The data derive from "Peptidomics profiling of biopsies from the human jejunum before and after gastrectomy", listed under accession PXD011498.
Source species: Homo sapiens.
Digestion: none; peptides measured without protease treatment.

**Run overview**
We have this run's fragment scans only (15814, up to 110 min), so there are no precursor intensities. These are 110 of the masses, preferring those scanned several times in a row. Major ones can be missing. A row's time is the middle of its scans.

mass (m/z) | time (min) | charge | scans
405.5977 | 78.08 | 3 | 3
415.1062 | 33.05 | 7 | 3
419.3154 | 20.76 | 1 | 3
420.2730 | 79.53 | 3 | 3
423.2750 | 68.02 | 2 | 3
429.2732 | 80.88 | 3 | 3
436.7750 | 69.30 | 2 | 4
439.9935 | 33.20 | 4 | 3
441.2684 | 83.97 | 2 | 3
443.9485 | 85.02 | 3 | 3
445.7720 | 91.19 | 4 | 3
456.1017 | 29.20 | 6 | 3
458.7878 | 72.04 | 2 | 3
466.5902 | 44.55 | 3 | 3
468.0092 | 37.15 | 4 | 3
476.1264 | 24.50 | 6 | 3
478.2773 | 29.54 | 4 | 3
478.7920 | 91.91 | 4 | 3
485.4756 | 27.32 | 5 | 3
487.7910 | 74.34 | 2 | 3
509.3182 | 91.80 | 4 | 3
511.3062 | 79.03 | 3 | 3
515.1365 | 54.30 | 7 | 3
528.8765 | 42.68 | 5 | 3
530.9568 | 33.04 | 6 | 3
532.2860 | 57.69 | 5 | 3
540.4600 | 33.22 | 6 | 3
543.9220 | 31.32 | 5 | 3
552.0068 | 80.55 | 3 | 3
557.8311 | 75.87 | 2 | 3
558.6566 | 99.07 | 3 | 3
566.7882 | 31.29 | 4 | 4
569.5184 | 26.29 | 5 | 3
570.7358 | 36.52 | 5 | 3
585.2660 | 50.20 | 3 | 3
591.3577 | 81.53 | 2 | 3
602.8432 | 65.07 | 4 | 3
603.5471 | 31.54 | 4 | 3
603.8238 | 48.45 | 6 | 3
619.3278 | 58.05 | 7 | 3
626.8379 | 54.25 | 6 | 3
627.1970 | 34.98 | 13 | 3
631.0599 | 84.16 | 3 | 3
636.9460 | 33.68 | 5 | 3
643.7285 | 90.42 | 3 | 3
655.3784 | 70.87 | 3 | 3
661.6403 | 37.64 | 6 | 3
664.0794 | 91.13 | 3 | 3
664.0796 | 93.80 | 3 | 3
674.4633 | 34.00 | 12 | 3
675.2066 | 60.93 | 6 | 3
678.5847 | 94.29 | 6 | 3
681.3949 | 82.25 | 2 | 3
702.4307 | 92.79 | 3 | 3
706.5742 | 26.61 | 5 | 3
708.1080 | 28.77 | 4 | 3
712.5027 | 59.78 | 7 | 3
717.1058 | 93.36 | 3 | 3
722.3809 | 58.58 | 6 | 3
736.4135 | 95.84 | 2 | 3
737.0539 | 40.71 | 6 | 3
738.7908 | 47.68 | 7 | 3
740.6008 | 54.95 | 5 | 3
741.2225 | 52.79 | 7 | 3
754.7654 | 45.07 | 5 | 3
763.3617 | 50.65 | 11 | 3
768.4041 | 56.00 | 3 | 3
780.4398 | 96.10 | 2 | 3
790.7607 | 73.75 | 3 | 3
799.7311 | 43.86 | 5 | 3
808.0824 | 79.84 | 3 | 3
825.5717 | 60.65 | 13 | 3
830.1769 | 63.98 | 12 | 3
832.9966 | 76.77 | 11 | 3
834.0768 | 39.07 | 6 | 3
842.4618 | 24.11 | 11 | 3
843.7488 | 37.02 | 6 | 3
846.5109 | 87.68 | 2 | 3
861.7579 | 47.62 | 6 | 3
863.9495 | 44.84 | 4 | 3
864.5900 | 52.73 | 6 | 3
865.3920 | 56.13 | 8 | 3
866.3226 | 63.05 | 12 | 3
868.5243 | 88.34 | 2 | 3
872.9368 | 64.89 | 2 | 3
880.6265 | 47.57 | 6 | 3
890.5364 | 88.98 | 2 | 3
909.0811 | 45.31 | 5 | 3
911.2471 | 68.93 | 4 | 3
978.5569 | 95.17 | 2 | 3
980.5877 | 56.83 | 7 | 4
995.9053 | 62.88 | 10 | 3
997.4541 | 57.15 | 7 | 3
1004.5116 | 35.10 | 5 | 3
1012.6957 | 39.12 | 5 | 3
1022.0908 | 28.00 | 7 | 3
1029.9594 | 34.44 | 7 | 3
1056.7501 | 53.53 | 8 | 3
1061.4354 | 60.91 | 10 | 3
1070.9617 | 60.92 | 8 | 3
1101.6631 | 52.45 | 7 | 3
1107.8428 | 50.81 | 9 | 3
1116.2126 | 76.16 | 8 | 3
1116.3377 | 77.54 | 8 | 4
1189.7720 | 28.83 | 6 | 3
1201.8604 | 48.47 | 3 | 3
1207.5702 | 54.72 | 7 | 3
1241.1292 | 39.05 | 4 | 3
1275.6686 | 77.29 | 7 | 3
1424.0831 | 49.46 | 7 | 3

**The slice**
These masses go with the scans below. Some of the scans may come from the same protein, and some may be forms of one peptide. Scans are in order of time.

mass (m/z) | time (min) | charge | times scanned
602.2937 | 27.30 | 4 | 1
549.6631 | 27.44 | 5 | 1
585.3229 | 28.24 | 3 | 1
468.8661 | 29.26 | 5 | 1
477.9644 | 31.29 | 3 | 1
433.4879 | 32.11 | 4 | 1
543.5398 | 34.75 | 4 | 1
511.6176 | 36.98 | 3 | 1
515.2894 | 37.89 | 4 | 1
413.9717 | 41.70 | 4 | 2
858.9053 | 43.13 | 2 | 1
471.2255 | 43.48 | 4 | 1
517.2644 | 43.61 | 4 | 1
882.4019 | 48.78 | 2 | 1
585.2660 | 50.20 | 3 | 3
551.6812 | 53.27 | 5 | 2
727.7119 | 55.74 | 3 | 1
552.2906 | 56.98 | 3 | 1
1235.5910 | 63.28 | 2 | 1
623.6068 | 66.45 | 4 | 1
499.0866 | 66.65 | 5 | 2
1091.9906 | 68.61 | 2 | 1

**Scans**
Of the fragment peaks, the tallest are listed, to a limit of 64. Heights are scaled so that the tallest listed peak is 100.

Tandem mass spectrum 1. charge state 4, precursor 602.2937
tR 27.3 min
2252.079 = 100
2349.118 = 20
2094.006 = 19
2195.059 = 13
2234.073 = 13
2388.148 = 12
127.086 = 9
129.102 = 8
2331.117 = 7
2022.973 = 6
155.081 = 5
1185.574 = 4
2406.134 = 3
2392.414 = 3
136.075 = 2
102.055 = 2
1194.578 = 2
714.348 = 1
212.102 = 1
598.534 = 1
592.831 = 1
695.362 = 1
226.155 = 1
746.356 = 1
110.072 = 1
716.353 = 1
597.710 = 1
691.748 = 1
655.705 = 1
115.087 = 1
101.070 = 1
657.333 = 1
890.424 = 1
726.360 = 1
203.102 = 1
Ions assigned:
  714.35 y6
  2022.97 y18
  2094.01 y19 +A
  2195.06 y20 +T
  2252.08 y21 +G
  2349.12 y22 +P
  155.08 b2 +GP
  212.10 b3 +G
  890.42 b18++
  746.36 y13-NH3++
  2234.07 y21-H2O
  2331.12 y22-H2O
  127.09 a2
  203.10 int. TT
  136.08 imm Y
Plausible peptides:
1. GPGTASRPSSSRSYVTTSTRTYS (0.90)
Protein: Vimentin (VIM, P08670)

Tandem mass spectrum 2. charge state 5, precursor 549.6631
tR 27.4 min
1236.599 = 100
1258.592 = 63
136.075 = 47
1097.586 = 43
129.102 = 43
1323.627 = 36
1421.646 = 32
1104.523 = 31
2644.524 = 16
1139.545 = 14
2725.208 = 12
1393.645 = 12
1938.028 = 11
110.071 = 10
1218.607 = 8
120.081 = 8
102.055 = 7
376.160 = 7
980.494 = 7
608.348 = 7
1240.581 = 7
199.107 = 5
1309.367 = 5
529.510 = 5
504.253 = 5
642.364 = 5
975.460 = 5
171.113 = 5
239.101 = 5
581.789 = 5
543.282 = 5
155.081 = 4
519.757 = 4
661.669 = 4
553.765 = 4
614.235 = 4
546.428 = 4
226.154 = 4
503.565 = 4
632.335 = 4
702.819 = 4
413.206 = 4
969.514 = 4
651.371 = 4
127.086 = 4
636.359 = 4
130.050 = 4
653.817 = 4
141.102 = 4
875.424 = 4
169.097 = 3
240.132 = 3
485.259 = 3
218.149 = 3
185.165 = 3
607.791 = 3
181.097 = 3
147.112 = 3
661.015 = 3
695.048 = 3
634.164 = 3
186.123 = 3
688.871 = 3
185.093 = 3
Ions assigned:
  239.10 y2 +YG
  376.16 y3 +H
  504.25 y4 +K
  875.42 y7 +KQD
  519.76 y8++ +Y
  1139.55 y9 +T
  1236.60 y10 +P
  1323.63 y11 +S
  199.11 b2 +TP
  975.46 b8
  1104.52 b9 +E
  1258.59 b11 +PG
  1421.65 b12 +Y
  503.57 b13+++ +S
  1218.61 y10-H2O
  181.10 b2-H2O
  1240.58 b11-H2O
  702.82 b12-NH3++
  171.11 a2
  1393.65 a12
  127.09 int. PG-CO
  155.08 int. PG
  185.09 int. SP
  226.15 int. PK
  102.06 imm E
  110.07 imm H
  136.08 imm Y
Plausible peptides:
1. TPKC[+57.0215]SKIC[+57.0215]EPGYSPTYKQDKHYG (0.99)
Protein: Cathepsin B (CTSB, P07858)

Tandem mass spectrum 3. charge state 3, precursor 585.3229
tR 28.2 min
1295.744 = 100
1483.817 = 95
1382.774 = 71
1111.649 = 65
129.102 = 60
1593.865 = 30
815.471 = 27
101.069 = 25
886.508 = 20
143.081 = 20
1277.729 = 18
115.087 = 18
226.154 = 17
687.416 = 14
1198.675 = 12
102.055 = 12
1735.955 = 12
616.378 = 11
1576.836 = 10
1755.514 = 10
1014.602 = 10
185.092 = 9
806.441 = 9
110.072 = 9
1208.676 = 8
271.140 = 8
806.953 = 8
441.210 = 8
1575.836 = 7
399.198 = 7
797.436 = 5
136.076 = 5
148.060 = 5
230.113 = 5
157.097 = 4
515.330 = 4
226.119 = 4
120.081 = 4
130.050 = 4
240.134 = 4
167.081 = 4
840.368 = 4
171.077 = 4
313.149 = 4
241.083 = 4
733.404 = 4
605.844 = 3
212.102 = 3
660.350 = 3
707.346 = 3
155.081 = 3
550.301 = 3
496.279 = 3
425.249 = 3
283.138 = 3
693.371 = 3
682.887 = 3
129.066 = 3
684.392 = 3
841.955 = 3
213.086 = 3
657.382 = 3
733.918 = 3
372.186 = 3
Ions assigned:
  515.33 y5
  616.38 y6 +T
  687.42 y7 +A
  815.47 y9 +GA
  886.51 y10 +A
  1014.60 y11 +K
  1111.65 y12 +P
  1198.68 y13 +S
  1295.74 y14 +P
  1382.77 y15 +S
  1483.82 y16 +T
  806.44 y17++ +Q
  841.96 y18++ +A
  143.08 b2 +AA
  271.14 b3 +Q
  372.19 b4 +T
  1277.73 y14-H2O
  682.89 y15-H2O++
  733.40 y16-H2O++
  1593.87 y17-H2O
  797.44 y17-H2O++
  441.21 b5-H2O
  115.09 a2
  129.07 int. AG
  157.10 int. SP-CO
  167.08 int. SP-H2O
  185.09 int. SP
  212.10 int. QT-H2O
  226.15 int. PK
  230.11 int. QT
  425.25 int. PKAGA
  101.07 imm Q
Plausible peptides:
1. AAQTSPSPKAGAATGRIVA (0.99)
Protein: ATP synthase F(1) complex subunit beta, mitochondrial (ATP5F1B, P06576)

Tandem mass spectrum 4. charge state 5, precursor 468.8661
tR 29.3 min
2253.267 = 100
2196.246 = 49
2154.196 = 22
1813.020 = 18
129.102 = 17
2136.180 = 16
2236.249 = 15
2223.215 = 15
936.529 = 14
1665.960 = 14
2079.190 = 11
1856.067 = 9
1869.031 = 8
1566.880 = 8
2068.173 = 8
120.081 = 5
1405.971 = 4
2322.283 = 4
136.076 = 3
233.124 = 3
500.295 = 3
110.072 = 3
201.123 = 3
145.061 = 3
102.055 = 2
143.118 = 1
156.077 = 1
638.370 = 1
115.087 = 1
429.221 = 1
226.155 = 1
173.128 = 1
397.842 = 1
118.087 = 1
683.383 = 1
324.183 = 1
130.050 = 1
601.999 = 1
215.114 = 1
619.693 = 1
Ions assigned:
  118.09 y1 +V
  1566.88 y13
  1665.96 y14 +V
  1813.02 y15 +F
  2068.17 y17 +RV
  2196.25 y18 +Q
  2253.27 y19 +G
  145.06 b2 +SG
  429.22 b4 +QR
  215.11 b4++
  2223.22 b19
  2236.25 y19-NH3
  102.06 imm E
  120.08 imm F
Plausible peptides:
1. SGQRVFVVKRQNRGREPIDV (0.90)
Protein: Ragulator complex protein LAMTOR4 (LAMTOR4, Q0VGL1)

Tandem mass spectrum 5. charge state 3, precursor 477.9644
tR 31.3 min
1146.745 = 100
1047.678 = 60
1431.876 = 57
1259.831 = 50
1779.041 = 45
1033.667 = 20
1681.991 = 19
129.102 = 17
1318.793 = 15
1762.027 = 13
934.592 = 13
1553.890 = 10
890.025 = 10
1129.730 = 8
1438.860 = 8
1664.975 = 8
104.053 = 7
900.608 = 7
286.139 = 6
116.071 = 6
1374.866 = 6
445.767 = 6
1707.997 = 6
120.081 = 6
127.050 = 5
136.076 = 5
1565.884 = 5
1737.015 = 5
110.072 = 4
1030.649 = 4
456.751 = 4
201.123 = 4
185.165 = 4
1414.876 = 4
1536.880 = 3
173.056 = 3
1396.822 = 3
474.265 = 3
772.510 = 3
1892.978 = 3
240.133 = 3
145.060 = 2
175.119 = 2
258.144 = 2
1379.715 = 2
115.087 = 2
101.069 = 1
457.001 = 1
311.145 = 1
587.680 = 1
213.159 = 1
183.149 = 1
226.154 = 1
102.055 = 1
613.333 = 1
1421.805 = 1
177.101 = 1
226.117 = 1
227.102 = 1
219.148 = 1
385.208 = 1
Ions assigned:
  772.51 y6
  900.61 y7 +K
  1047.68 y8 +F
  1146.75 y9 +V
  1259.83 y10 +I
  1374.87 y11 +D
  173.06 b2 +GD
  286.14 b3 +I
  385.21 b4 +V
  1030.65 y8-NH3
  1129.73 y9-NH3
  145.06 a2
  258.14 a3
  1431.88 parent
  185.17 int. IV-CO
  201.12 int. IS
  213.16 int. IV
  120.08 imm F
Plausible peptides:
1. GDIVFKRISKRI (0.99)
Protein: Fatty acid-binding protein, liver (FABP1, P07148)

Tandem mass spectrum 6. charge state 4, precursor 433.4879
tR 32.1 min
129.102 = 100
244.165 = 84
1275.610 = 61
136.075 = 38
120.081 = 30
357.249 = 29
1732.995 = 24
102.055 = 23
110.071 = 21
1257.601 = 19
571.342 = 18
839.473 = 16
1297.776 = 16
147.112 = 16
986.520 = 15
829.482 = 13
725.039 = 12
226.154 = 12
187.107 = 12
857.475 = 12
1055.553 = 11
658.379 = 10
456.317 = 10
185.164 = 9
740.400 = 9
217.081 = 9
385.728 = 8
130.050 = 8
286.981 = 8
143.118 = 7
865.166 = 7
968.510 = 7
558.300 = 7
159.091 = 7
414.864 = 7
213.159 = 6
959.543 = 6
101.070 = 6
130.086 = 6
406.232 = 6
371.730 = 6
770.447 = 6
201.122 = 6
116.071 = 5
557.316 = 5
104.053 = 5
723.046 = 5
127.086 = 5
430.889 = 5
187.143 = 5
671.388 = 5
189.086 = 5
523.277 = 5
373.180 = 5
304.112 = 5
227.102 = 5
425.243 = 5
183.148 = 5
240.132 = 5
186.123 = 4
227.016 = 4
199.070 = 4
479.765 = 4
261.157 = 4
Ions assigned:
  147.11 y1 +K
  244.17 y2 +P
  357.25 y3 +L
  456.32 y4 +V
  571.34 y5 +D
  658.38 y6 +S
  373.18 b3 +TRD
  558.30 b5 +GK
  671.39 b6 +L
  770.45 b7 +V
  385.73 b7++
  857.48 b8 +S
  986.52 b9 +E
  1275.61 b12 +SSD
  129.10 y1-H2O
  130.09 y1-NH3
  226.15 y2-H2O
  839.47 b8-H2O
  968.51 b9-H2O
  1055.55 b10-H2O
  1257.60 b12-H2O
  829.48 a8
  185.16 int. LV-CO
  186.12 int. GK
  187.11 int. VS
  189.09 int. SE-CO
  199.07 int. SE-H2O
  213.16 int. LV
  217.08 int. SE
  304.11 int. SES
  102.06 imm E
Plausible peptides:
1. TRDGKLVSESSDVLPK (0.98)
Protein: Keratin, type II cytoskeletal 8 (KRT8, P05787) (or a close relative)

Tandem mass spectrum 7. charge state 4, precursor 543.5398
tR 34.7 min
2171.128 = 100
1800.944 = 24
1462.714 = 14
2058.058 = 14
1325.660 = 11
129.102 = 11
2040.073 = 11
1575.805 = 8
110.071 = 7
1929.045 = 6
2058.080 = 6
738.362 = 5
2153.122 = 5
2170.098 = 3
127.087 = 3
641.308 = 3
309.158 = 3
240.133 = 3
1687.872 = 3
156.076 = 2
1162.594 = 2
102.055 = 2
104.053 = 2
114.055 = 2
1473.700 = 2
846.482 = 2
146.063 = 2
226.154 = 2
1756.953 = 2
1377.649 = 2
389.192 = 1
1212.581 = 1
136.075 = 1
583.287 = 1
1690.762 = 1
Ions assigned:
  1162.59 y10
  1325.66 y11 +Y
  1462.71 y12 +H
  1575.81 y13 +L
  1800.94 y15 +PK
  1929.05 y16 +K
  2058.08 y17 +E
  114.06 b1 +[+42.0106]-A
  846.48 b7
  309.16 y5-H2O++
  2171.13 parent
  102.06 imm E
  104.05 imm M
  110.07 imm H
  136.08 imm Y
Plausible peptides:
1. [+42.0106]-AEKPKLHYSNIRGRMESI (0.90)
Protein: Glutathione S-transferase A2 (GSTA2, P09210)

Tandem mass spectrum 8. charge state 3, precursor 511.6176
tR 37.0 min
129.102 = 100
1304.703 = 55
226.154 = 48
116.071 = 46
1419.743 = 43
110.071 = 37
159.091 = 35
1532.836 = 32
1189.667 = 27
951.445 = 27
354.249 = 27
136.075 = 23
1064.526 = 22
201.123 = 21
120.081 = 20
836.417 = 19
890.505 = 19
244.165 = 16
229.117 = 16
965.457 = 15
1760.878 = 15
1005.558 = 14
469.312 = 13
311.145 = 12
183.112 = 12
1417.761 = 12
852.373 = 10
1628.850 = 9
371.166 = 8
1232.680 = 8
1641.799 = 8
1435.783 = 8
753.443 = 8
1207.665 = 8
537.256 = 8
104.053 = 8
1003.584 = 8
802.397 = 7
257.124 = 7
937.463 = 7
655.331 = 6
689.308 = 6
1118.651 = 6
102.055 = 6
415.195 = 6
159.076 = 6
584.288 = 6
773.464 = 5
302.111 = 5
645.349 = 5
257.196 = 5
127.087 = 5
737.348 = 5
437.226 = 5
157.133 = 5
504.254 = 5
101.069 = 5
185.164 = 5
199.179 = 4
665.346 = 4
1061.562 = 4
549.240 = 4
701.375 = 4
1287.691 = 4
Ions assigned:
  116.07 y1 +P
  244.17 y2 +K
  469.31 y4 +PK
  1005.56 y8
  1118.65 y9 +I
  1419.74 y11 +DW
  229.12 b2 +LD
  415.20 b3 +W
  665.35 b5 +IH
  802.40 b6 +H
  965.46 b7 +Y
  1064.53 b8 +V
  645.35 b10++ +PK
  1417.76 b11 +K
  226.15 y2-H2O
  354.25 y3-H2O
  1287.69 y10-NH3
  701.38 y11-H2O++
  201.12 a2
  937.46 a7
  1532.84 parent
  257.20 int. KK
  302.11 int. DW
  437.23 int. WIH
  537.26 int. HHYV
  110.07 imm H
  136.08 imm Y
  159.09 imm W
Plausible peptides:
1. LDWIHHYVPKKP (0.99)
Protein: Tryptase alpha/beta-1 (TPSAB1, Q15661) (or a close relative)

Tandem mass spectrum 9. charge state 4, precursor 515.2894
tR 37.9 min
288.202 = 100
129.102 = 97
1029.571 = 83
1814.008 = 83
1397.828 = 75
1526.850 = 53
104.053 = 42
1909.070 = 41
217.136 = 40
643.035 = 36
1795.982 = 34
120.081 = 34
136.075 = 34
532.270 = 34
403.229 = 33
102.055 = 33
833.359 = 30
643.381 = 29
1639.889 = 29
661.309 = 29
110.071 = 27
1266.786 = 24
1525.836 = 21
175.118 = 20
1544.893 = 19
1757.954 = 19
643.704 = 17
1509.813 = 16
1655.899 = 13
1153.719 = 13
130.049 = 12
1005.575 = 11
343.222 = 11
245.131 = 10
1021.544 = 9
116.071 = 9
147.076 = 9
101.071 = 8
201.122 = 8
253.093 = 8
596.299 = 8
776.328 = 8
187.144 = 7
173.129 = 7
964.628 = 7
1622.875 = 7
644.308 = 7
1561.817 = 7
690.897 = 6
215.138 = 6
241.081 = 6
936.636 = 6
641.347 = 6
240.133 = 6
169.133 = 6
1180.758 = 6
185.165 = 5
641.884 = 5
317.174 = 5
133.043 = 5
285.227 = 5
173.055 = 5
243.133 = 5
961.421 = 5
Ions assigned:
  175.12 y1 +R
  288.20 y2 +L
  403.23 y3 +D
  532.27 y4 +E
  661.31 y5 +E
  833.36 y7 +GD
  961.42 y8 +Q
  1814.01 y15
  643.04 y16+++ +L
  245.13 b2 +ML
  1397.83 b12
  1655.90 b14 +EE
  1795.98 y15-H2O
  1909.07 y16-H2O
  690.90 b12-NH3++
  217.14 a2
  1029.57 parent++
  173.06 int. GD
  187.14 int. TI-CO
  215.14 int. TI
  101.07 imm Q
  102.06 imm E
  104.05 imm M
Plausible peptides:
1. MLLRIKKTIQGDEEDLR (0.99)
Protein: Alpha-soluble NSF attachment protein (NAPA, P54920)

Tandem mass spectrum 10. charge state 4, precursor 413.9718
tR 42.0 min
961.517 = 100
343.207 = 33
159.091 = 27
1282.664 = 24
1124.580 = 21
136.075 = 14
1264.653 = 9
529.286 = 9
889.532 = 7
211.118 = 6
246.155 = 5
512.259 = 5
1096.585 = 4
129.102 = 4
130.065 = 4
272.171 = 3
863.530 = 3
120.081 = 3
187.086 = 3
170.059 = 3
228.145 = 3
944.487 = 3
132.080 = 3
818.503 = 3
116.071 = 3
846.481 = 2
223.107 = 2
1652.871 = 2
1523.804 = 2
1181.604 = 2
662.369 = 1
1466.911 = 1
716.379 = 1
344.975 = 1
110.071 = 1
Ions assigned:
  116.07 y1 +P
  272.17 y2 +R
  343.21 y3 +A
  529.29 y4 +W
  662.37 b5
  961.52 b8 +ALD
  1124.58 b9 +Y
  512.26 y4-NH3
  716.38 b6-NH3
  944.49 b8-NH3
  223.11 a2
  1096.59 a9
  228.15 int. RA
  136.08 imm Y
  159.09 imm W
Plausible peptides:
1. SYRVRALDYWARP (0.99)
Protein: Alpha-L-iduronidase (IDUA, P35475)

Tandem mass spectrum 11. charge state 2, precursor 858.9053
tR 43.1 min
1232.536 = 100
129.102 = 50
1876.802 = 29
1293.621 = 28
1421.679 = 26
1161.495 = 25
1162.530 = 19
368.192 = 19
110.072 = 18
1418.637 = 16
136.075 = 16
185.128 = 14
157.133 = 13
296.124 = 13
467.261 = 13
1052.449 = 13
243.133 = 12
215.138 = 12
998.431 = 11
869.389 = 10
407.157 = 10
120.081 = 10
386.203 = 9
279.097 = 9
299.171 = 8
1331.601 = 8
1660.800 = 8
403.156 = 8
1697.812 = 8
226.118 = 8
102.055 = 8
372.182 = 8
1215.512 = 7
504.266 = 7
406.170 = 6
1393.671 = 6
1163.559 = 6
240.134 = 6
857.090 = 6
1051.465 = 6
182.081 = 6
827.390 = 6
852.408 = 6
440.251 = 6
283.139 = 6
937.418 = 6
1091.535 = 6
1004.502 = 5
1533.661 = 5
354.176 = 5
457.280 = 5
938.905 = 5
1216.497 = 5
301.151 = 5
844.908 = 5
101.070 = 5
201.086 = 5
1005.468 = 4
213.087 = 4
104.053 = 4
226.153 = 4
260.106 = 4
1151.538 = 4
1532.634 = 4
Ions assigned:
  182.08 y1 +Y
  296.12 y2 +N
  869.39 y7
  998.43 y8 +E
  1161.50 y9 +Y
  1232.54 y10 +A
  1331.60 y11 +V
  1418.64 y12 +S
  185.13 b2 +AL
  299.17 b3 +N
  386.20 b4 +S
  1004.50 b9
  1091.54 b10 +S
  1293.62 b12 +AM
  1421.68 b13 +Q
  279.10 y2-NH3
  406.17 y3-H2O
  407.16 y3-NH3
  1215.51 y10-NH3
  368.19 b4-H2O
  467.26 b5-H2O
  157.13 a2
  260.11 int. MQ
  283.14 int. NSV-H2O
  301.15 int. NSV
  101.07 imm Q
  102.06 imm E
  104.05 imm M
  136.08 imm Y
Plausible peptides:
1. ALNSVAYERSAMQNY (0.99)
Protein: Protachykinin-1 (TAC1, P20366)

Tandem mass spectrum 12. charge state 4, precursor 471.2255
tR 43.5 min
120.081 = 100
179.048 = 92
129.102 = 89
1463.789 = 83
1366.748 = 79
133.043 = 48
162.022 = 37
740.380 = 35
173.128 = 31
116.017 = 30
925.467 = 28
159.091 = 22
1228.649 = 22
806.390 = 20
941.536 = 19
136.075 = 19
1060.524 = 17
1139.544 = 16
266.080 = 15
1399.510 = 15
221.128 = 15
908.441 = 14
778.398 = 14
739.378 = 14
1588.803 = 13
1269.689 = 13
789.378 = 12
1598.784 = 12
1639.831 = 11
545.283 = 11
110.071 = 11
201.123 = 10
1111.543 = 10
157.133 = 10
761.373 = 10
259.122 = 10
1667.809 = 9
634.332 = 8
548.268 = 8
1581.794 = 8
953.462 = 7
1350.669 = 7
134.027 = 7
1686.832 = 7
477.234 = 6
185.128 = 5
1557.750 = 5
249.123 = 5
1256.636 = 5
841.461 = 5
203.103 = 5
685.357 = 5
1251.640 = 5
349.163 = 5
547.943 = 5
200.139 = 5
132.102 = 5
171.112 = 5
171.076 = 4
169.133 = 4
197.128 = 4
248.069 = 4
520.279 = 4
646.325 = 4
Ions assigned:
  179.05 y1 +C[+57.0215]
  266.08 y2 +S
  200.14 b2 +KA
  545.28 b5 +GC[+57.0215]K
  806.39 b7 +NF
  953.46 b8 +F
  477.23 b8++
  1139.54 b9 +W
  248.07 y2-H2O
  120.08 b3-H2O++
  789.38 b7-NH3
  1350.67 b11-H2O
  1598.78 b13-H2O
  778.40 a7
  925.47 a8
  1111.54 a9
  133.04 imm C(cam)
  159.09 imm W
Plausible peptides:
1. KAGC[+57.0215]KNFFWKTFTSC[+57.0215] (0.99)
Protein: Somatostatin (SST, P61278)

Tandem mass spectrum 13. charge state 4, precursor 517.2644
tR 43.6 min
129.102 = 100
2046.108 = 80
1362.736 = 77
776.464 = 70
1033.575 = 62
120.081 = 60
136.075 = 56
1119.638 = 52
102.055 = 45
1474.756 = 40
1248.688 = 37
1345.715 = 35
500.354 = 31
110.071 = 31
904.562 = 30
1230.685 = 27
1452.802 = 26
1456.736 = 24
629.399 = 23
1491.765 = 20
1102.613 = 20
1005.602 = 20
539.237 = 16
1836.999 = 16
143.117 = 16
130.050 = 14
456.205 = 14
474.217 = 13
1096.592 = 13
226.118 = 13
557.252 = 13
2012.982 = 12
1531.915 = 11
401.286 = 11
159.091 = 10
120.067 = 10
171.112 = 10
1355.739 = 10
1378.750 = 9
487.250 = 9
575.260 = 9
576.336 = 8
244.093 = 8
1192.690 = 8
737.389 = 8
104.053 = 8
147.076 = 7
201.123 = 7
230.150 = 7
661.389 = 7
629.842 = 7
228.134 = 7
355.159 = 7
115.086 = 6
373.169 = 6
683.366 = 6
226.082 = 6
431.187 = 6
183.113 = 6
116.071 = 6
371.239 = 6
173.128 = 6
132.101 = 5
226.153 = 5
Ions assigned:
  132.10 y1 +L
  401.29 y3 +RL
  500.35 y4 +V
  629.40 y5 +E
  776.46 y6 +F
  904.56 y7 +K
  1005.60 y8 +T
  1119.64 y9 +N
  1248.69 y10 +E
  1362.74 y11 +N
  1491.77 y12 +E
  373.17 b3 +DKE
  474.22 b4 +T
  575.26 b5 +T
  1102.61 y9-NH3
  1230.69 y10-H2O
  1345.72 y11-NH3
  1474.76 y12-NH3
  737.39 y12-H2O++
  226.12 b2-H2O
  355.16 b3-H2O
  456.21 b4-H2O
  557.25 b5-H2O
  226.08 int. EN-H2O
  230.15 int. TK
  244.09 int. EN
  102.06 imm E
  120.08 imm F
Plausible peptides:
1. DKETTENENTKFEVRLL (0.98)
Protein: Secretogranin-1 (CHGB, P05060)

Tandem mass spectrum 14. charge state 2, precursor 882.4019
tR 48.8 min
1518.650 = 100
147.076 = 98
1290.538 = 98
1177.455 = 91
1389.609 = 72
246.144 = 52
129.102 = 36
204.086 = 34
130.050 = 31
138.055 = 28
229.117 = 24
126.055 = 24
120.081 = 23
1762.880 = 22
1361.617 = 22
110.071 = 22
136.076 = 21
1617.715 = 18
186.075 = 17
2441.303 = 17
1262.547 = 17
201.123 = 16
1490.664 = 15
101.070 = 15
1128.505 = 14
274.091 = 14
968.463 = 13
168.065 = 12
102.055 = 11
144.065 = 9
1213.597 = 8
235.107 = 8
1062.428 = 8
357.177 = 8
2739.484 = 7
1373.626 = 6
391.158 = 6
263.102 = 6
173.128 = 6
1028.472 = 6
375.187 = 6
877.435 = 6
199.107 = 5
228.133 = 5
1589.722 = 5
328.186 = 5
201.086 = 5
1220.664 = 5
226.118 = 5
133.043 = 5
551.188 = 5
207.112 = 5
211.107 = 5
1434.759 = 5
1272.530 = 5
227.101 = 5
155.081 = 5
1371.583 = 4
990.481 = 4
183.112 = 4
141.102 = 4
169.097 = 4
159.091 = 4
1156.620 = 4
Ions assigned:
  147.08 y1 +Q
  246.14 y2 +V
  375.19 y3 +E
  1213.60 y10
  1373.63 y11 +C[+57.0215]
  263.10 b2 +DF
  391.16 b3 +Q
  551.19 b4 +C[+57.0215]
  1062.43 b8
  1177.46 b9 +D
  1290.54 b10 +I
  1389.61 b11 +V
  1518.65 b12 +E
  1617.72 b13 +V
  130.05 y1-NH3
  228.13 y2-H2O
  229.12 y2-NH3
  357.18 y3-H2O
  1272.53 b10-H2O
  235.11 a2
  1262.55 a10
  1361.62 a11
  1490.66 a12
  1589.72 a13
  328.19 int. DIV
  101.07 imm Q
  102.06 imm E
  120.08 imm F
  133.04 imm C(cam)
Plausible peptides:
1. DFQC[+57.0215]PREEDIVEVQ (0.99)
Protein: Proteoglycan 3 (PRG3, Q9Y2Y8)

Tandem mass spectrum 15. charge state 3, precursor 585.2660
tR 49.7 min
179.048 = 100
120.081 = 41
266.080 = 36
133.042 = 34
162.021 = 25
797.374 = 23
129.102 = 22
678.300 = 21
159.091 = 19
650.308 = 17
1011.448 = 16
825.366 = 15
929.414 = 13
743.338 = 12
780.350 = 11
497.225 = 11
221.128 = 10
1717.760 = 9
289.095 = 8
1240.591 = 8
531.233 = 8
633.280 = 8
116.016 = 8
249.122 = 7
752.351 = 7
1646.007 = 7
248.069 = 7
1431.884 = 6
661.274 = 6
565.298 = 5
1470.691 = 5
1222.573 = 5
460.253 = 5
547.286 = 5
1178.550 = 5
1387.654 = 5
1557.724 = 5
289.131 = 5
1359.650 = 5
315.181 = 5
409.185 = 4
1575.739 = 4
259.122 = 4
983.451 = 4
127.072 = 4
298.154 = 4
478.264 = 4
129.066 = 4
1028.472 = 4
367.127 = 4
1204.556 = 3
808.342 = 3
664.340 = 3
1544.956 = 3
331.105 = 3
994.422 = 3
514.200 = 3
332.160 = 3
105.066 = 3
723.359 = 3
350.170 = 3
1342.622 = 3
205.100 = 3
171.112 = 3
Compared with scan 12, the neutral mass is about 128.10 Da lighter. The peaks in common include that scan's y1 and y2. Moved by the same mass: scan 12's b7 to 678.30 (b6 here), b8 to 825.37 (b7 here), b9 to 1011.45 (b8 here).
Ions assigned:
  179.05 y1 +C[+57.0215]
  266.08 y2 +S
  367.13 y3 +T
  514.20 y4 +F
  743.34 y6 +KT
  929.41 y7 +W
  129.07 b2 +AG
  289.10 b3 +C[+57.0215]
  531.23 b5 +KN
  678.30 b6 +F
  825.37 b7 +F
  1011.45 b8 +W
  1240.59 b10 +KT
  1387.65 b11 +F
  1575.74 b13 +TS
  248.07 y2-H2O
  661.27 b6-NH3
  808.34 b7-NH3
  994.42 b8-NH3
  497.23 b8-H2O++
  1222.57 b10-H2O
  1470.69 b12-H2O
  1557.72 b13-H2O
  650.31 a6
  797.37 a7
  983.45 a8
  221.13 int. TF-CO
  249.12 int. TF
  289.13 int. C[+57.0215]K
  315.18 int. WK
  332.16 int. TFT-H2O
  350.17 int. TFT
  409.19 int. NFF
  478.26 int. KTFT
  120.08 imm F
  133.04 imm C(cam)
  159.09 imm W
Plausible peptides:
1. AGC[+57.0215]KNFFWKTFTSC[+57.0215] (0.99)
Protein: Somatostatin (SST, P61278)

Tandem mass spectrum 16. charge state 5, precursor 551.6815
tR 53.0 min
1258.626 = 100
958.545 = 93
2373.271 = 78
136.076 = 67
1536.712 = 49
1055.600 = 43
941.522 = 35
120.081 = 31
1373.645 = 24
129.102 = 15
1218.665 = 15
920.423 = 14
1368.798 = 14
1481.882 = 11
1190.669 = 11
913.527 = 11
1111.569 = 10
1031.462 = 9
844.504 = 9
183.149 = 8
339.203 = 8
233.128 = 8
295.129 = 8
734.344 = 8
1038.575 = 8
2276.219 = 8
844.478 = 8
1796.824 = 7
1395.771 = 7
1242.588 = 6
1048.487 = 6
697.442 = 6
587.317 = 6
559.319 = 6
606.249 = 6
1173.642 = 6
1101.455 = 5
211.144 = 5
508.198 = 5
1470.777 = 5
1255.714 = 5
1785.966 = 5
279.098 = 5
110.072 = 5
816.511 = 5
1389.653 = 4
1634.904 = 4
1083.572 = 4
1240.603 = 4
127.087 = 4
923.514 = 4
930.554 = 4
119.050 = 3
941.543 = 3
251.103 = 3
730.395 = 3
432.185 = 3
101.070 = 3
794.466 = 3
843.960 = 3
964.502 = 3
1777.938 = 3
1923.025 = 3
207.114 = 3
Ions assigned:
  295.13 y2 +FE
  432.19 y3 +H
  606.25 y5 +SS
  734.34 y6 +K
  920.42 y7 +W
  1048.49 y8 +Q
  1258.63 y10 +PL
  1373.65 y11 +D
  1536.71 y12 +Y
  1796.82 y14 +PY
  697.44 b6
  844.50 b7 +F
  958.55 b8 +N
  1055.60 b9 +P
  1218.67 b10 +Y
  1031.46 y8-NH3
  1240.60 y10-H2O
  941.52 b8-NH3
  1038.58 b9-NH3
  816.51 a7
  930.55 a8
  1190.67 a10
  183.15 int. PL-CO
  211.14 int. PL
  251.10 int. YD-CO
  279.10 int. YD
  339.20 int. PLQ
  101.07 imm Q
  110.07 imm H
  120.08 imm F
  136.08 imm Y
Plausible peptides:
1. KRLGELFNPYYDPLQWKSSHFE (0.99)
Protein: Secretogranin-1 (CHGB, P05060)

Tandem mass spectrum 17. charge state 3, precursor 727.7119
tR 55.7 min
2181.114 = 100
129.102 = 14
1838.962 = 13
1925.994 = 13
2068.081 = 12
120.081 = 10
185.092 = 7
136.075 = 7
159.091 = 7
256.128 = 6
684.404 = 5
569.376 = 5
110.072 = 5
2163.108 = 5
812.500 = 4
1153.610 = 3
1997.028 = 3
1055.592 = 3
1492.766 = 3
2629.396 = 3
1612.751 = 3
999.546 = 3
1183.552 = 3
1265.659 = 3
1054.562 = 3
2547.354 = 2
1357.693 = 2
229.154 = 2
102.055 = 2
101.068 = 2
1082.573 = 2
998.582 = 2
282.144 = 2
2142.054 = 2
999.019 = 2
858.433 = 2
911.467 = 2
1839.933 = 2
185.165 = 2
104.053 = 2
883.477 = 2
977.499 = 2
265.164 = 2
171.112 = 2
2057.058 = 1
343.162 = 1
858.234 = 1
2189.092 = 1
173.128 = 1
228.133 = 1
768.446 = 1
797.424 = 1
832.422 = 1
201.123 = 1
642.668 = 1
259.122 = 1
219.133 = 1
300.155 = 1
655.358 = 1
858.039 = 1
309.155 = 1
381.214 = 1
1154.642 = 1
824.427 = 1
Ions assigned:
  229.15 y2 +PL
  569.38 y5 +ARL
  684.40 y6 +D
  812.50 y7 +K
  998.58 y8 +W
  1357.69 y11 +C[+57.0215]QA
  1838.96 y15
  1925.99 y16 +S
  642.67 y16+++
  1997.03 y17 +A
  999.02 y17++
  2068.08 y18 +A
  185.09 b2 +[+42.0106]-AA
  256.13 b3 +A
  343.16 b4 +S
  824.43 b8
  1183.55 b11 +C[+57.0215]QA
  1612.75 b14 +WKD
  911.47 y15-NH3++
  228.13 a3
  2181.11 parent
  159.09 imm W
Plausible peptides:
1. [+42.0106]-AAASPLRDC[+57.0215]QAWKDARLPL (0.99)
Protein: Tetratricopeptide repeat protein 38 (TTC38, Q5R3I4)

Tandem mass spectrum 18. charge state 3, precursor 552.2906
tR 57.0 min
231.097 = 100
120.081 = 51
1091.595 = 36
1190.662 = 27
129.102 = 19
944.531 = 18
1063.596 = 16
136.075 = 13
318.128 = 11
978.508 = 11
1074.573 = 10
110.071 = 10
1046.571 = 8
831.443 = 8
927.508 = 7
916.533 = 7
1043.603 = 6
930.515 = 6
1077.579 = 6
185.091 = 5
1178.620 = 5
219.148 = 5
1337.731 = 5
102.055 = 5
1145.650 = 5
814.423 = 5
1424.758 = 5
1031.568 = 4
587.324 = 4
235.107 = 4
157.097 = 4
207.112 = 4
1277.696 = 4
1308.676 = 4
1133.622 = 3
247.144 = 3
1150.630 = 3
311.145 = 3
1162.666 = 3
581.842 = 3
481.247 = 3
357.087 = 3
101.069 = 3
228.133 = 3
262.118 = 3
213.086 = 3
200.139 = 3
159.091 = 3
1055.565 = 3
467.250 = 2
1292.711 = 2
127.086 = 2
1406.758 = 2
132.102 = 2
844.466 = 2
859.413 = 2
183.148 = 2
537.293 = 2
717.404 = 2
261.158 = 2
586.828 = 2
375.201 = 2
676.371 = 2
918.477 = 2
Ions assigned:
  231.10 y2 +PD
  318.13 y3 +S
  717.40 b6
  831.44 b7 +N
  944.53 b8 +L
  1091.60 b9 +F
  1190.66 b10 +V
  1337.73 b11 +F
  1424.76 b12 +S
  213.09 y2-H2O
  814.42 b7-NH3
  927.51 b8-NH3
  1074.57 b9-NH3
  537.29 b9-H2O++
  586.83 b10-H2O++
  587.32 b10-NH3++
  1406.76 b12-H2O
  916.53 a8
  1063.60 a9
  1162.67 a10
  157.10 int. PS-CO
  185.09 int. PS
  200.14 int. NL-CO
  207.11 int. FS-CO
  219.15 int. FV-CO
  228.13 int. NL
  235.11 int. FS
  247.14 int. FV
  261.16 int. LF
  262.12 int. FN
  375.20 int. FNL
  120.08 imm F
Plausible peptides:
1. RKPSTFNLFVFSPD (0.98)
Protein: Alpha-L-iduronidase (IDUA, P35475)

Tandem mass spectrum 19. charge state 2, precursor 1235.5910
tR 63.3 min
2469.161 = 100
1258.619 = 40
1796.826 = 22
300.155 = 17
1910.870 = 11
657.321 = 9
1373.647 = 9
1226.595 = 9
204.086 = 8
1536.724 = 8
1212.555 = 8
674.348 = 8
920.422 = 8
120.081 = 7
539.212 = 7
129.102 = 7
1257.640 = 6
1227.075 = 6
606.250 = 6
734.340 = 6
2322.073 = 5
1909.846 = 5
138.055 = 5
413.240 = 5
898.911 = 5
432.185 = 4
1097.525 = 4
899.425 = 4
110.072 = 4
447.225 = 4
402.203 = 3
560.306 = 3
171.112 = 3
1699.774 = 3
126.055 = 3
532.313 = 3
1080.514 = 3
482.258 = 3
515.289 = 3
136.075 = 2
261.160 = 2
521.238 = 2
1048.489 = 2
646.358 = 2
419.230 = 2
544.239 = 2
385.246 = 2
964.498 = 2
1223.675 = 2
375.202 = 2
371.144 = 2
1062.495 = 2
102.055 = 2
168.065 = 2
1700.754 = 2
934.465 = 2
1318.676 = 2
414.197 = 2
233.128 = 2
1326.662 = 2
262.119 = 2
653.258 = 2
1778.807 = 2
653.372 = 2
Compared with scan 16, this peptide measures about 284.20 Da lighter. The peaks in common include that scan's y5, y6, y7, y8, y10, y11, y12 and y14. Moved by the same mass: scan 16's b6 to 413.24 (b4 here), b7 to 560.31 (b5 here), b8 to 674.35 (b6 here), b10 to 934.47 (b8 here).
Ions assigned:
  432.19 y3 +HFE
  606.25 y5 +SS
  734.34 y6 +K
  920.42 y7 +W
  1048.49 y8 +Q
  1258.62 y10 +PL
  1373.65 y11 +D
  1536.72 y12 +Y
  1699.77 y13 +Y
  1796.83 y14 +P
  898.91 y14++
  1910.87 y15 +N
  171.11 b2 +LG
  300.16 b3 +E
  413.24 b4 +L
  560.31 b5 +F
  674.35 b6 +N
  934.47 b8 +PY
  1097.53 b9 +Y
  1212.56 b10 +D
  1778.81 y14-H2O
  657.32 b6-NH3
  1080.51 b9-NH3
  385.25 a4
  532.31 a5
  646.36 a6
  1226.60 parent-H2O++
  1227.08 parent-NH3++
  261.16 int. LF
  262.12 int. FN
  375.20 int. LFN
  447.23 int. GELF
  539.21 int. PYYD
  653.37 int. PLQWK
  102.06 imm E
  110.07 imm H
  120.08 imm F
  136.08 imm Y
Plausible peptides:
1. LGELFNPYYDPLQWKSSHFE (0.99)
Protein: Secretogranin-1 (CHGB, P05060)

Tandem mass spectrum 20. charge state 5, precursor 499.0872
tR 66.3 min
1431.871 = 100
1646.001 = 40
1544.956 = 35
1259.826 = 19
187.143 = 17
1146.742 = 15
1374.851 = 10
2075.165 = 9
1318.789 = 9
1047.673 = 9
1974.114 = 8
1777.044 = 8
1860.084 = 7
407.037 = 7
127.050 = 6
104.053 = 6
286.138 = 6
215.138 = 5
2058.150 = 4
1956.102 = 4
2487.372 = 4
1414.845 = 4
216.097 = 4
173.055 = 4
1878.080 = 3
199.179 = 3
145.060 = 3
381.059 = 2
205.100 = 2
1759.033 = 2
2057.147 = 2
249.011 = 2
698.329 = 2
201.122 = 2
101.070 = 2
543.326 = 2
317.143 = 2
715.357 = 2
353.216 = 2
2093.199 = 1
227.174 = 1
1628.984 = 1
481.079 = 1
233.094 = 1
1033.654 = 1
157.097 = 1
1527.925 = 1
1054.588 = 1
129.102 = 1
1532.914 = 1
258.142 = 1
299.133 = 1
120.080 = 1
Relative to scan 5, the neutral mass is about 1059.53 Da heavier. The peaks in common include scan 5's b2, b3, y8, y9, y10 and y11.
Ions assigned:
  1047.67 y8
  1146.74 y9 +V
  1259.83 y10 +I
  1374.85 y11 +D
  1431.87 y12 +G
  1544.96 y13 +L
  1646.00 y14 +T
  1777.04 y15 +M
  1878.08 y16 +T
  173.06 b2 +GD
  286.14 b3 +I
  715.36 b7
  1414.85 y12-NH3
  1527.93 y13-NH3
  1628.98 y14-NH3
  1759.03 y15-H2O
  1860.08 y16-H2O
  1974.11 y17-H2O
  2075.17 y18-H2O
  698.33 b7-NH3
  145.06 a2
  258.14 a3
  187.14 int. IT-CO
  199.18 int. II-CO
  201.12 int. IS
  205.10 int. TM-CO
  215.14 int. IT
  216.10 int. TN
  227.17 int. II
  233.09 int. TM
  299.13 int. TNT-H2O
  317.14 int. TNT
  104.05 imm M
  120.08 imm F
Plausible peptides:
1. GDIITNTMTLGDIVFKRISKRI (0.99)
Protein: Fatty acid-binding protein, liver (FABP1, P07148)

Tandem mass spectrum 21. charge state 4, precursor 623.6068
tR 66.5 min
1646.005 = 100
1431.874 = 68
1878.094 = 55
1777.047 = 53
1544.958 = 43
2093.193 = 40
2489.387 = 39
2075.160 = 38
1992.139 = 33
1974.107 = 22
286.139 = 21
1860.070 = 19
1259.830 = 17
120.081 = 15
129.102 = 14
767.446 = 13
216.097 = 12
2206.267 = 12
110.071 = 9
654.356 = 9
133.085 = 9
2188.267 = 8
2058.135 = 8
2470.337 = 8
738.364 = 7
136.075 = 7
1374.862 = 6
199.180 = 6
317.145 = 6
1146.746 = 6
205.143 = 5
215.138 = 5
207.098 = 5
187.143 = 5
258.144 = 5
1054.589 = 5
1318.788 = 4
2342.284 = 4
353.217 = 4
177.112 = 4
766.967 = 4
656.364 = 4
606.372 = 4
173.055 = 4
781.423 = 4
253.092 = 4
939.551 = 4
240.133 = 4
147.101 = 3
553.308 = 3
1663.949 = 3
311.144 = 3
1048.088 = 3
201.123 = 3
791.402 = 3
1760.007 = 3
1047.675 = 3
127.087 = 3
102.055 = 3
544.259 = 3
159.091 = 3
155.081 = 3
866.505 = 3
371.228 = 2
The same neutral mass as scan 20, at another charge and at about the same time. Shared peaks include scan 20's y9, y10, y11, y12, y13, y14, y15 and y16.
Ions assigned:
  1047.68 y8
  1146.75 y9 +V
  1259.83 y10 +I
  1374.86 y11 +D
  1431.87 y12 +G
  1544.96 y13 +L
  1646.01 y14 +T
  1777.05 y15 +M
  1878.09 y16 +T
  939.55 y16++
  1992.14 y17 +N
  2093.19 y18 +T
  2206.27 y19 +I
  173.06 b2 +GD
  286.14 b3 +I
  1760.01 y15-NH3
  1860.07 y16-H2O
  2075.16 y18-H2O
  2188.27 y19-H2O
  2342.28 b21-H2O
  258.14 a3
  187.14 int. IT-CO
  201.12 int. IS
  215.14 int. IT
  216.10 int. TN
  317.15 int. TNT
  120.08 imm F
Plausible peptides:
1. GDIITNTMTLGDIVFKRISKRI (0.99)
Protein: Fatty acid-binding protein, liver (FABP1, P07148)

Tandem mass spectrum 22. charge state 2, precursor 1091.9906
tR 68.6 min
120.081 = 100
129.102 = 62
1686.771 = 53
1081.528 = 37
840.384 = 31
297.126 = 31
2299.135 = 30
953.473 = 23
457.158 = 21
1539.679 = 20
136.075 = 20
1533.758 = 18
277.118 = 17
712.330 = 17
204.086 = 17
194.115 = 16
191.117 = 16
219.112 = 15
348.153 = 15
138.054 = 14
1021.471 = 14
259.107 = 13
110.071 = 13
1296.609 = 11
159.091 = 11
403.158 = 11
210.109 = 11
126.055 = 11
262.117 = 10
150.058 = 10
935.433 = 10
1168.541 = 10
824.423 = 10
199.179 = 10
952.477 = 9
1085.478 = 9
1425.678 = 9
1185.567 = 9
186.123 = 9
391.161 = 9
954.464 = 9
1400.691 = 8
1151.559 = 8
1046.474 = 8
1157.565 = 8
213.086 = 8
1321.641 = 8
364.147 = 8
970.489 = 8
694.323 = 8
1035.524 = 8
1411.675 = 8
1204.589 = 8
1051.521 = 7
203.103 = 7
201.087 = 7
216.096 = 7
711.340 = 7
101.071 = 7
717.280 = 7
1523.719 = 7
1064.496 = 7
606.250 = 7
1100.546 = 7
Ions assigned:
  150.06 y1 +M
  297.13 y2 +F
  277.12 b2 +[+42.0106]-SF
  364.15 b3 +S
  712.33 b6 +GKY
  840.38 b7 +Q
  953.47 b8 +L
  1081.53 b9 +Q
  1168.54 b10 +S
  1296.61 b11 +Q
  1425.68 b12 +E
  1539.68 b13 +N
  1686.77 b14 +F
  259.11 b2-H2O
  403.16 b4-H2O
  694.32 b6-H2O
  1064.50 b9-NH3
  935.43 b16-NH3++
  186.12 int. GK
  191.12 int. AF-CO
  201.09 int. EA
  216.10 int. QS
  219.11 int. AF
  262.12 int. NF
  348.15 int. FEA
  391.16 int. ENF
  101.07 imm Q
  120.08 imm F
  136.08 imm Y
Plausible peptides:
1. [+42.0106]-SFSGKYQLQSQENFEAFM (0.99)
Protein: Fatty acid-binding protein, liver (FABP1, P07148)

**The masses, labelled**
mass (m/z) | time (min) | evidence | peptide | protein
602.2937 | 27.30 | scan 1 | GPGTASRPSSSRSYVTTSTRTYS | VIM
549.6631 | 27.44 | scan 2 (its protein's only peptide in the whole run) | TPKC[+57.0215]SKIC[+57.0215]EPGYSPTYKQDKHYG | CTSB (rests on one peptide)
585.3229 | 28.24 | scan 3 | AAQTSPSPKAGAATGRIVA | ATP5F1B
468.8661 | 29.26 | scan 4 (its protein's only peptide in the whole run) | SGQRVFVVKRQNRGREPIDV | LAMTOR4 (rests on one peptide)
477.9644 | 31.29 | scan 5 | GDIVFKRISKRI | FABP1
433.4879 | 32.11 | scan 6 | TRDGKLVSESSDVLPK | KRT8 (or a close relative)
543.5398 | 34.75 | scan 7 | [+42.0106]-AEKPKLHYSNIRGRMESI | GSTA2
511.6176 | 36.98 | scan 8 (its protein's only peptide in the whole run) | LDWIHHYVPKKP | TPSAB1 (or a close relative) (rests on one peptide)
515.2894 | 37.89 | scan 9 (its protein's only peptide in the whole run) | MLLRIKKTIQGDEEDLR | NAPA (rests on one peptide)
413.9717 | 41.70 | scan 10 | SYRVRALDYWARP | IDUA
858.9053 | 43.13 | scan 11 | ALNSVAYERSAMQNY | TAC1
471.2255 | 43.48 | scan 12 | KAGC[+57.0215]KNFFWKTFTSC[+57.0215] | SST
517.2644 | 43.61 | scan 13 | DKETTENENTKFEVRLL | CHGB
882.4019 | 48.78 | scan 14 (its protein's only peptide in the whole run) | DFQC[+57.0215]PREEDIVEVQ | PRG3 (rests on one peptide)
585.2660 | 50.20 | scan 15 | AGC[+57.0215]KNFFWKTFTSC[+57.0215] | SST
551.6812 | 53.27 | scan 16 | KRLGELFNPYYDPLQWKSSHFE | CHGB
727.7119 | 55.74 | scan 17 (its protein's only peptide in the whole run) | [+42.0106]-AAASPLRDC[+57.0215]QAWKDARLPL | TTC38 (rests on one peptide)
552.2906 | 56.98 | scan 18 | RKPSTFNLFVFSPD | IDUA
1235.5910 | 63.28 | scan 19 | LGELFNPYYDPLQWKSSHFE | CHGB
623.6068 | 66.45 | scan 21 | GDIITNTMTLGDIVFKRISKRI | FABP1
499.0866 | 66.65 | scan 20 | GDIITNTMTLGDIVFKRISKRI | FABP1
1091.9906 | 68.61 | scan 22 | [+42.0106]-SFSGKYQLQSQENFEAFM | FABP1

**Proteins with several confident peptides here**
- Scans 5, 20, 21 and 22: 3 peptides of Fatty acid-binding protein, liver (FABP1, P07148). These scans cover residues 2-19 and 106-127 of its 127 residues.
- Scans 10 and 18: 2 peptides of Alpha-L-iduronidase (IDUA, P35475). These scans cover residues 597-610 and 617-629 of its 653 residues.
- Scans 12 and 15: 2 peptides of Somatostatin (SST, P61278). These scans cover residues 102-116 of its 116 residues.
- Scans 13, 16 and 19: 3 peptides of Secretogranin-1 (CHGB, P05060). These scans cover residues 70-86 and 516-537 of its 677 residues.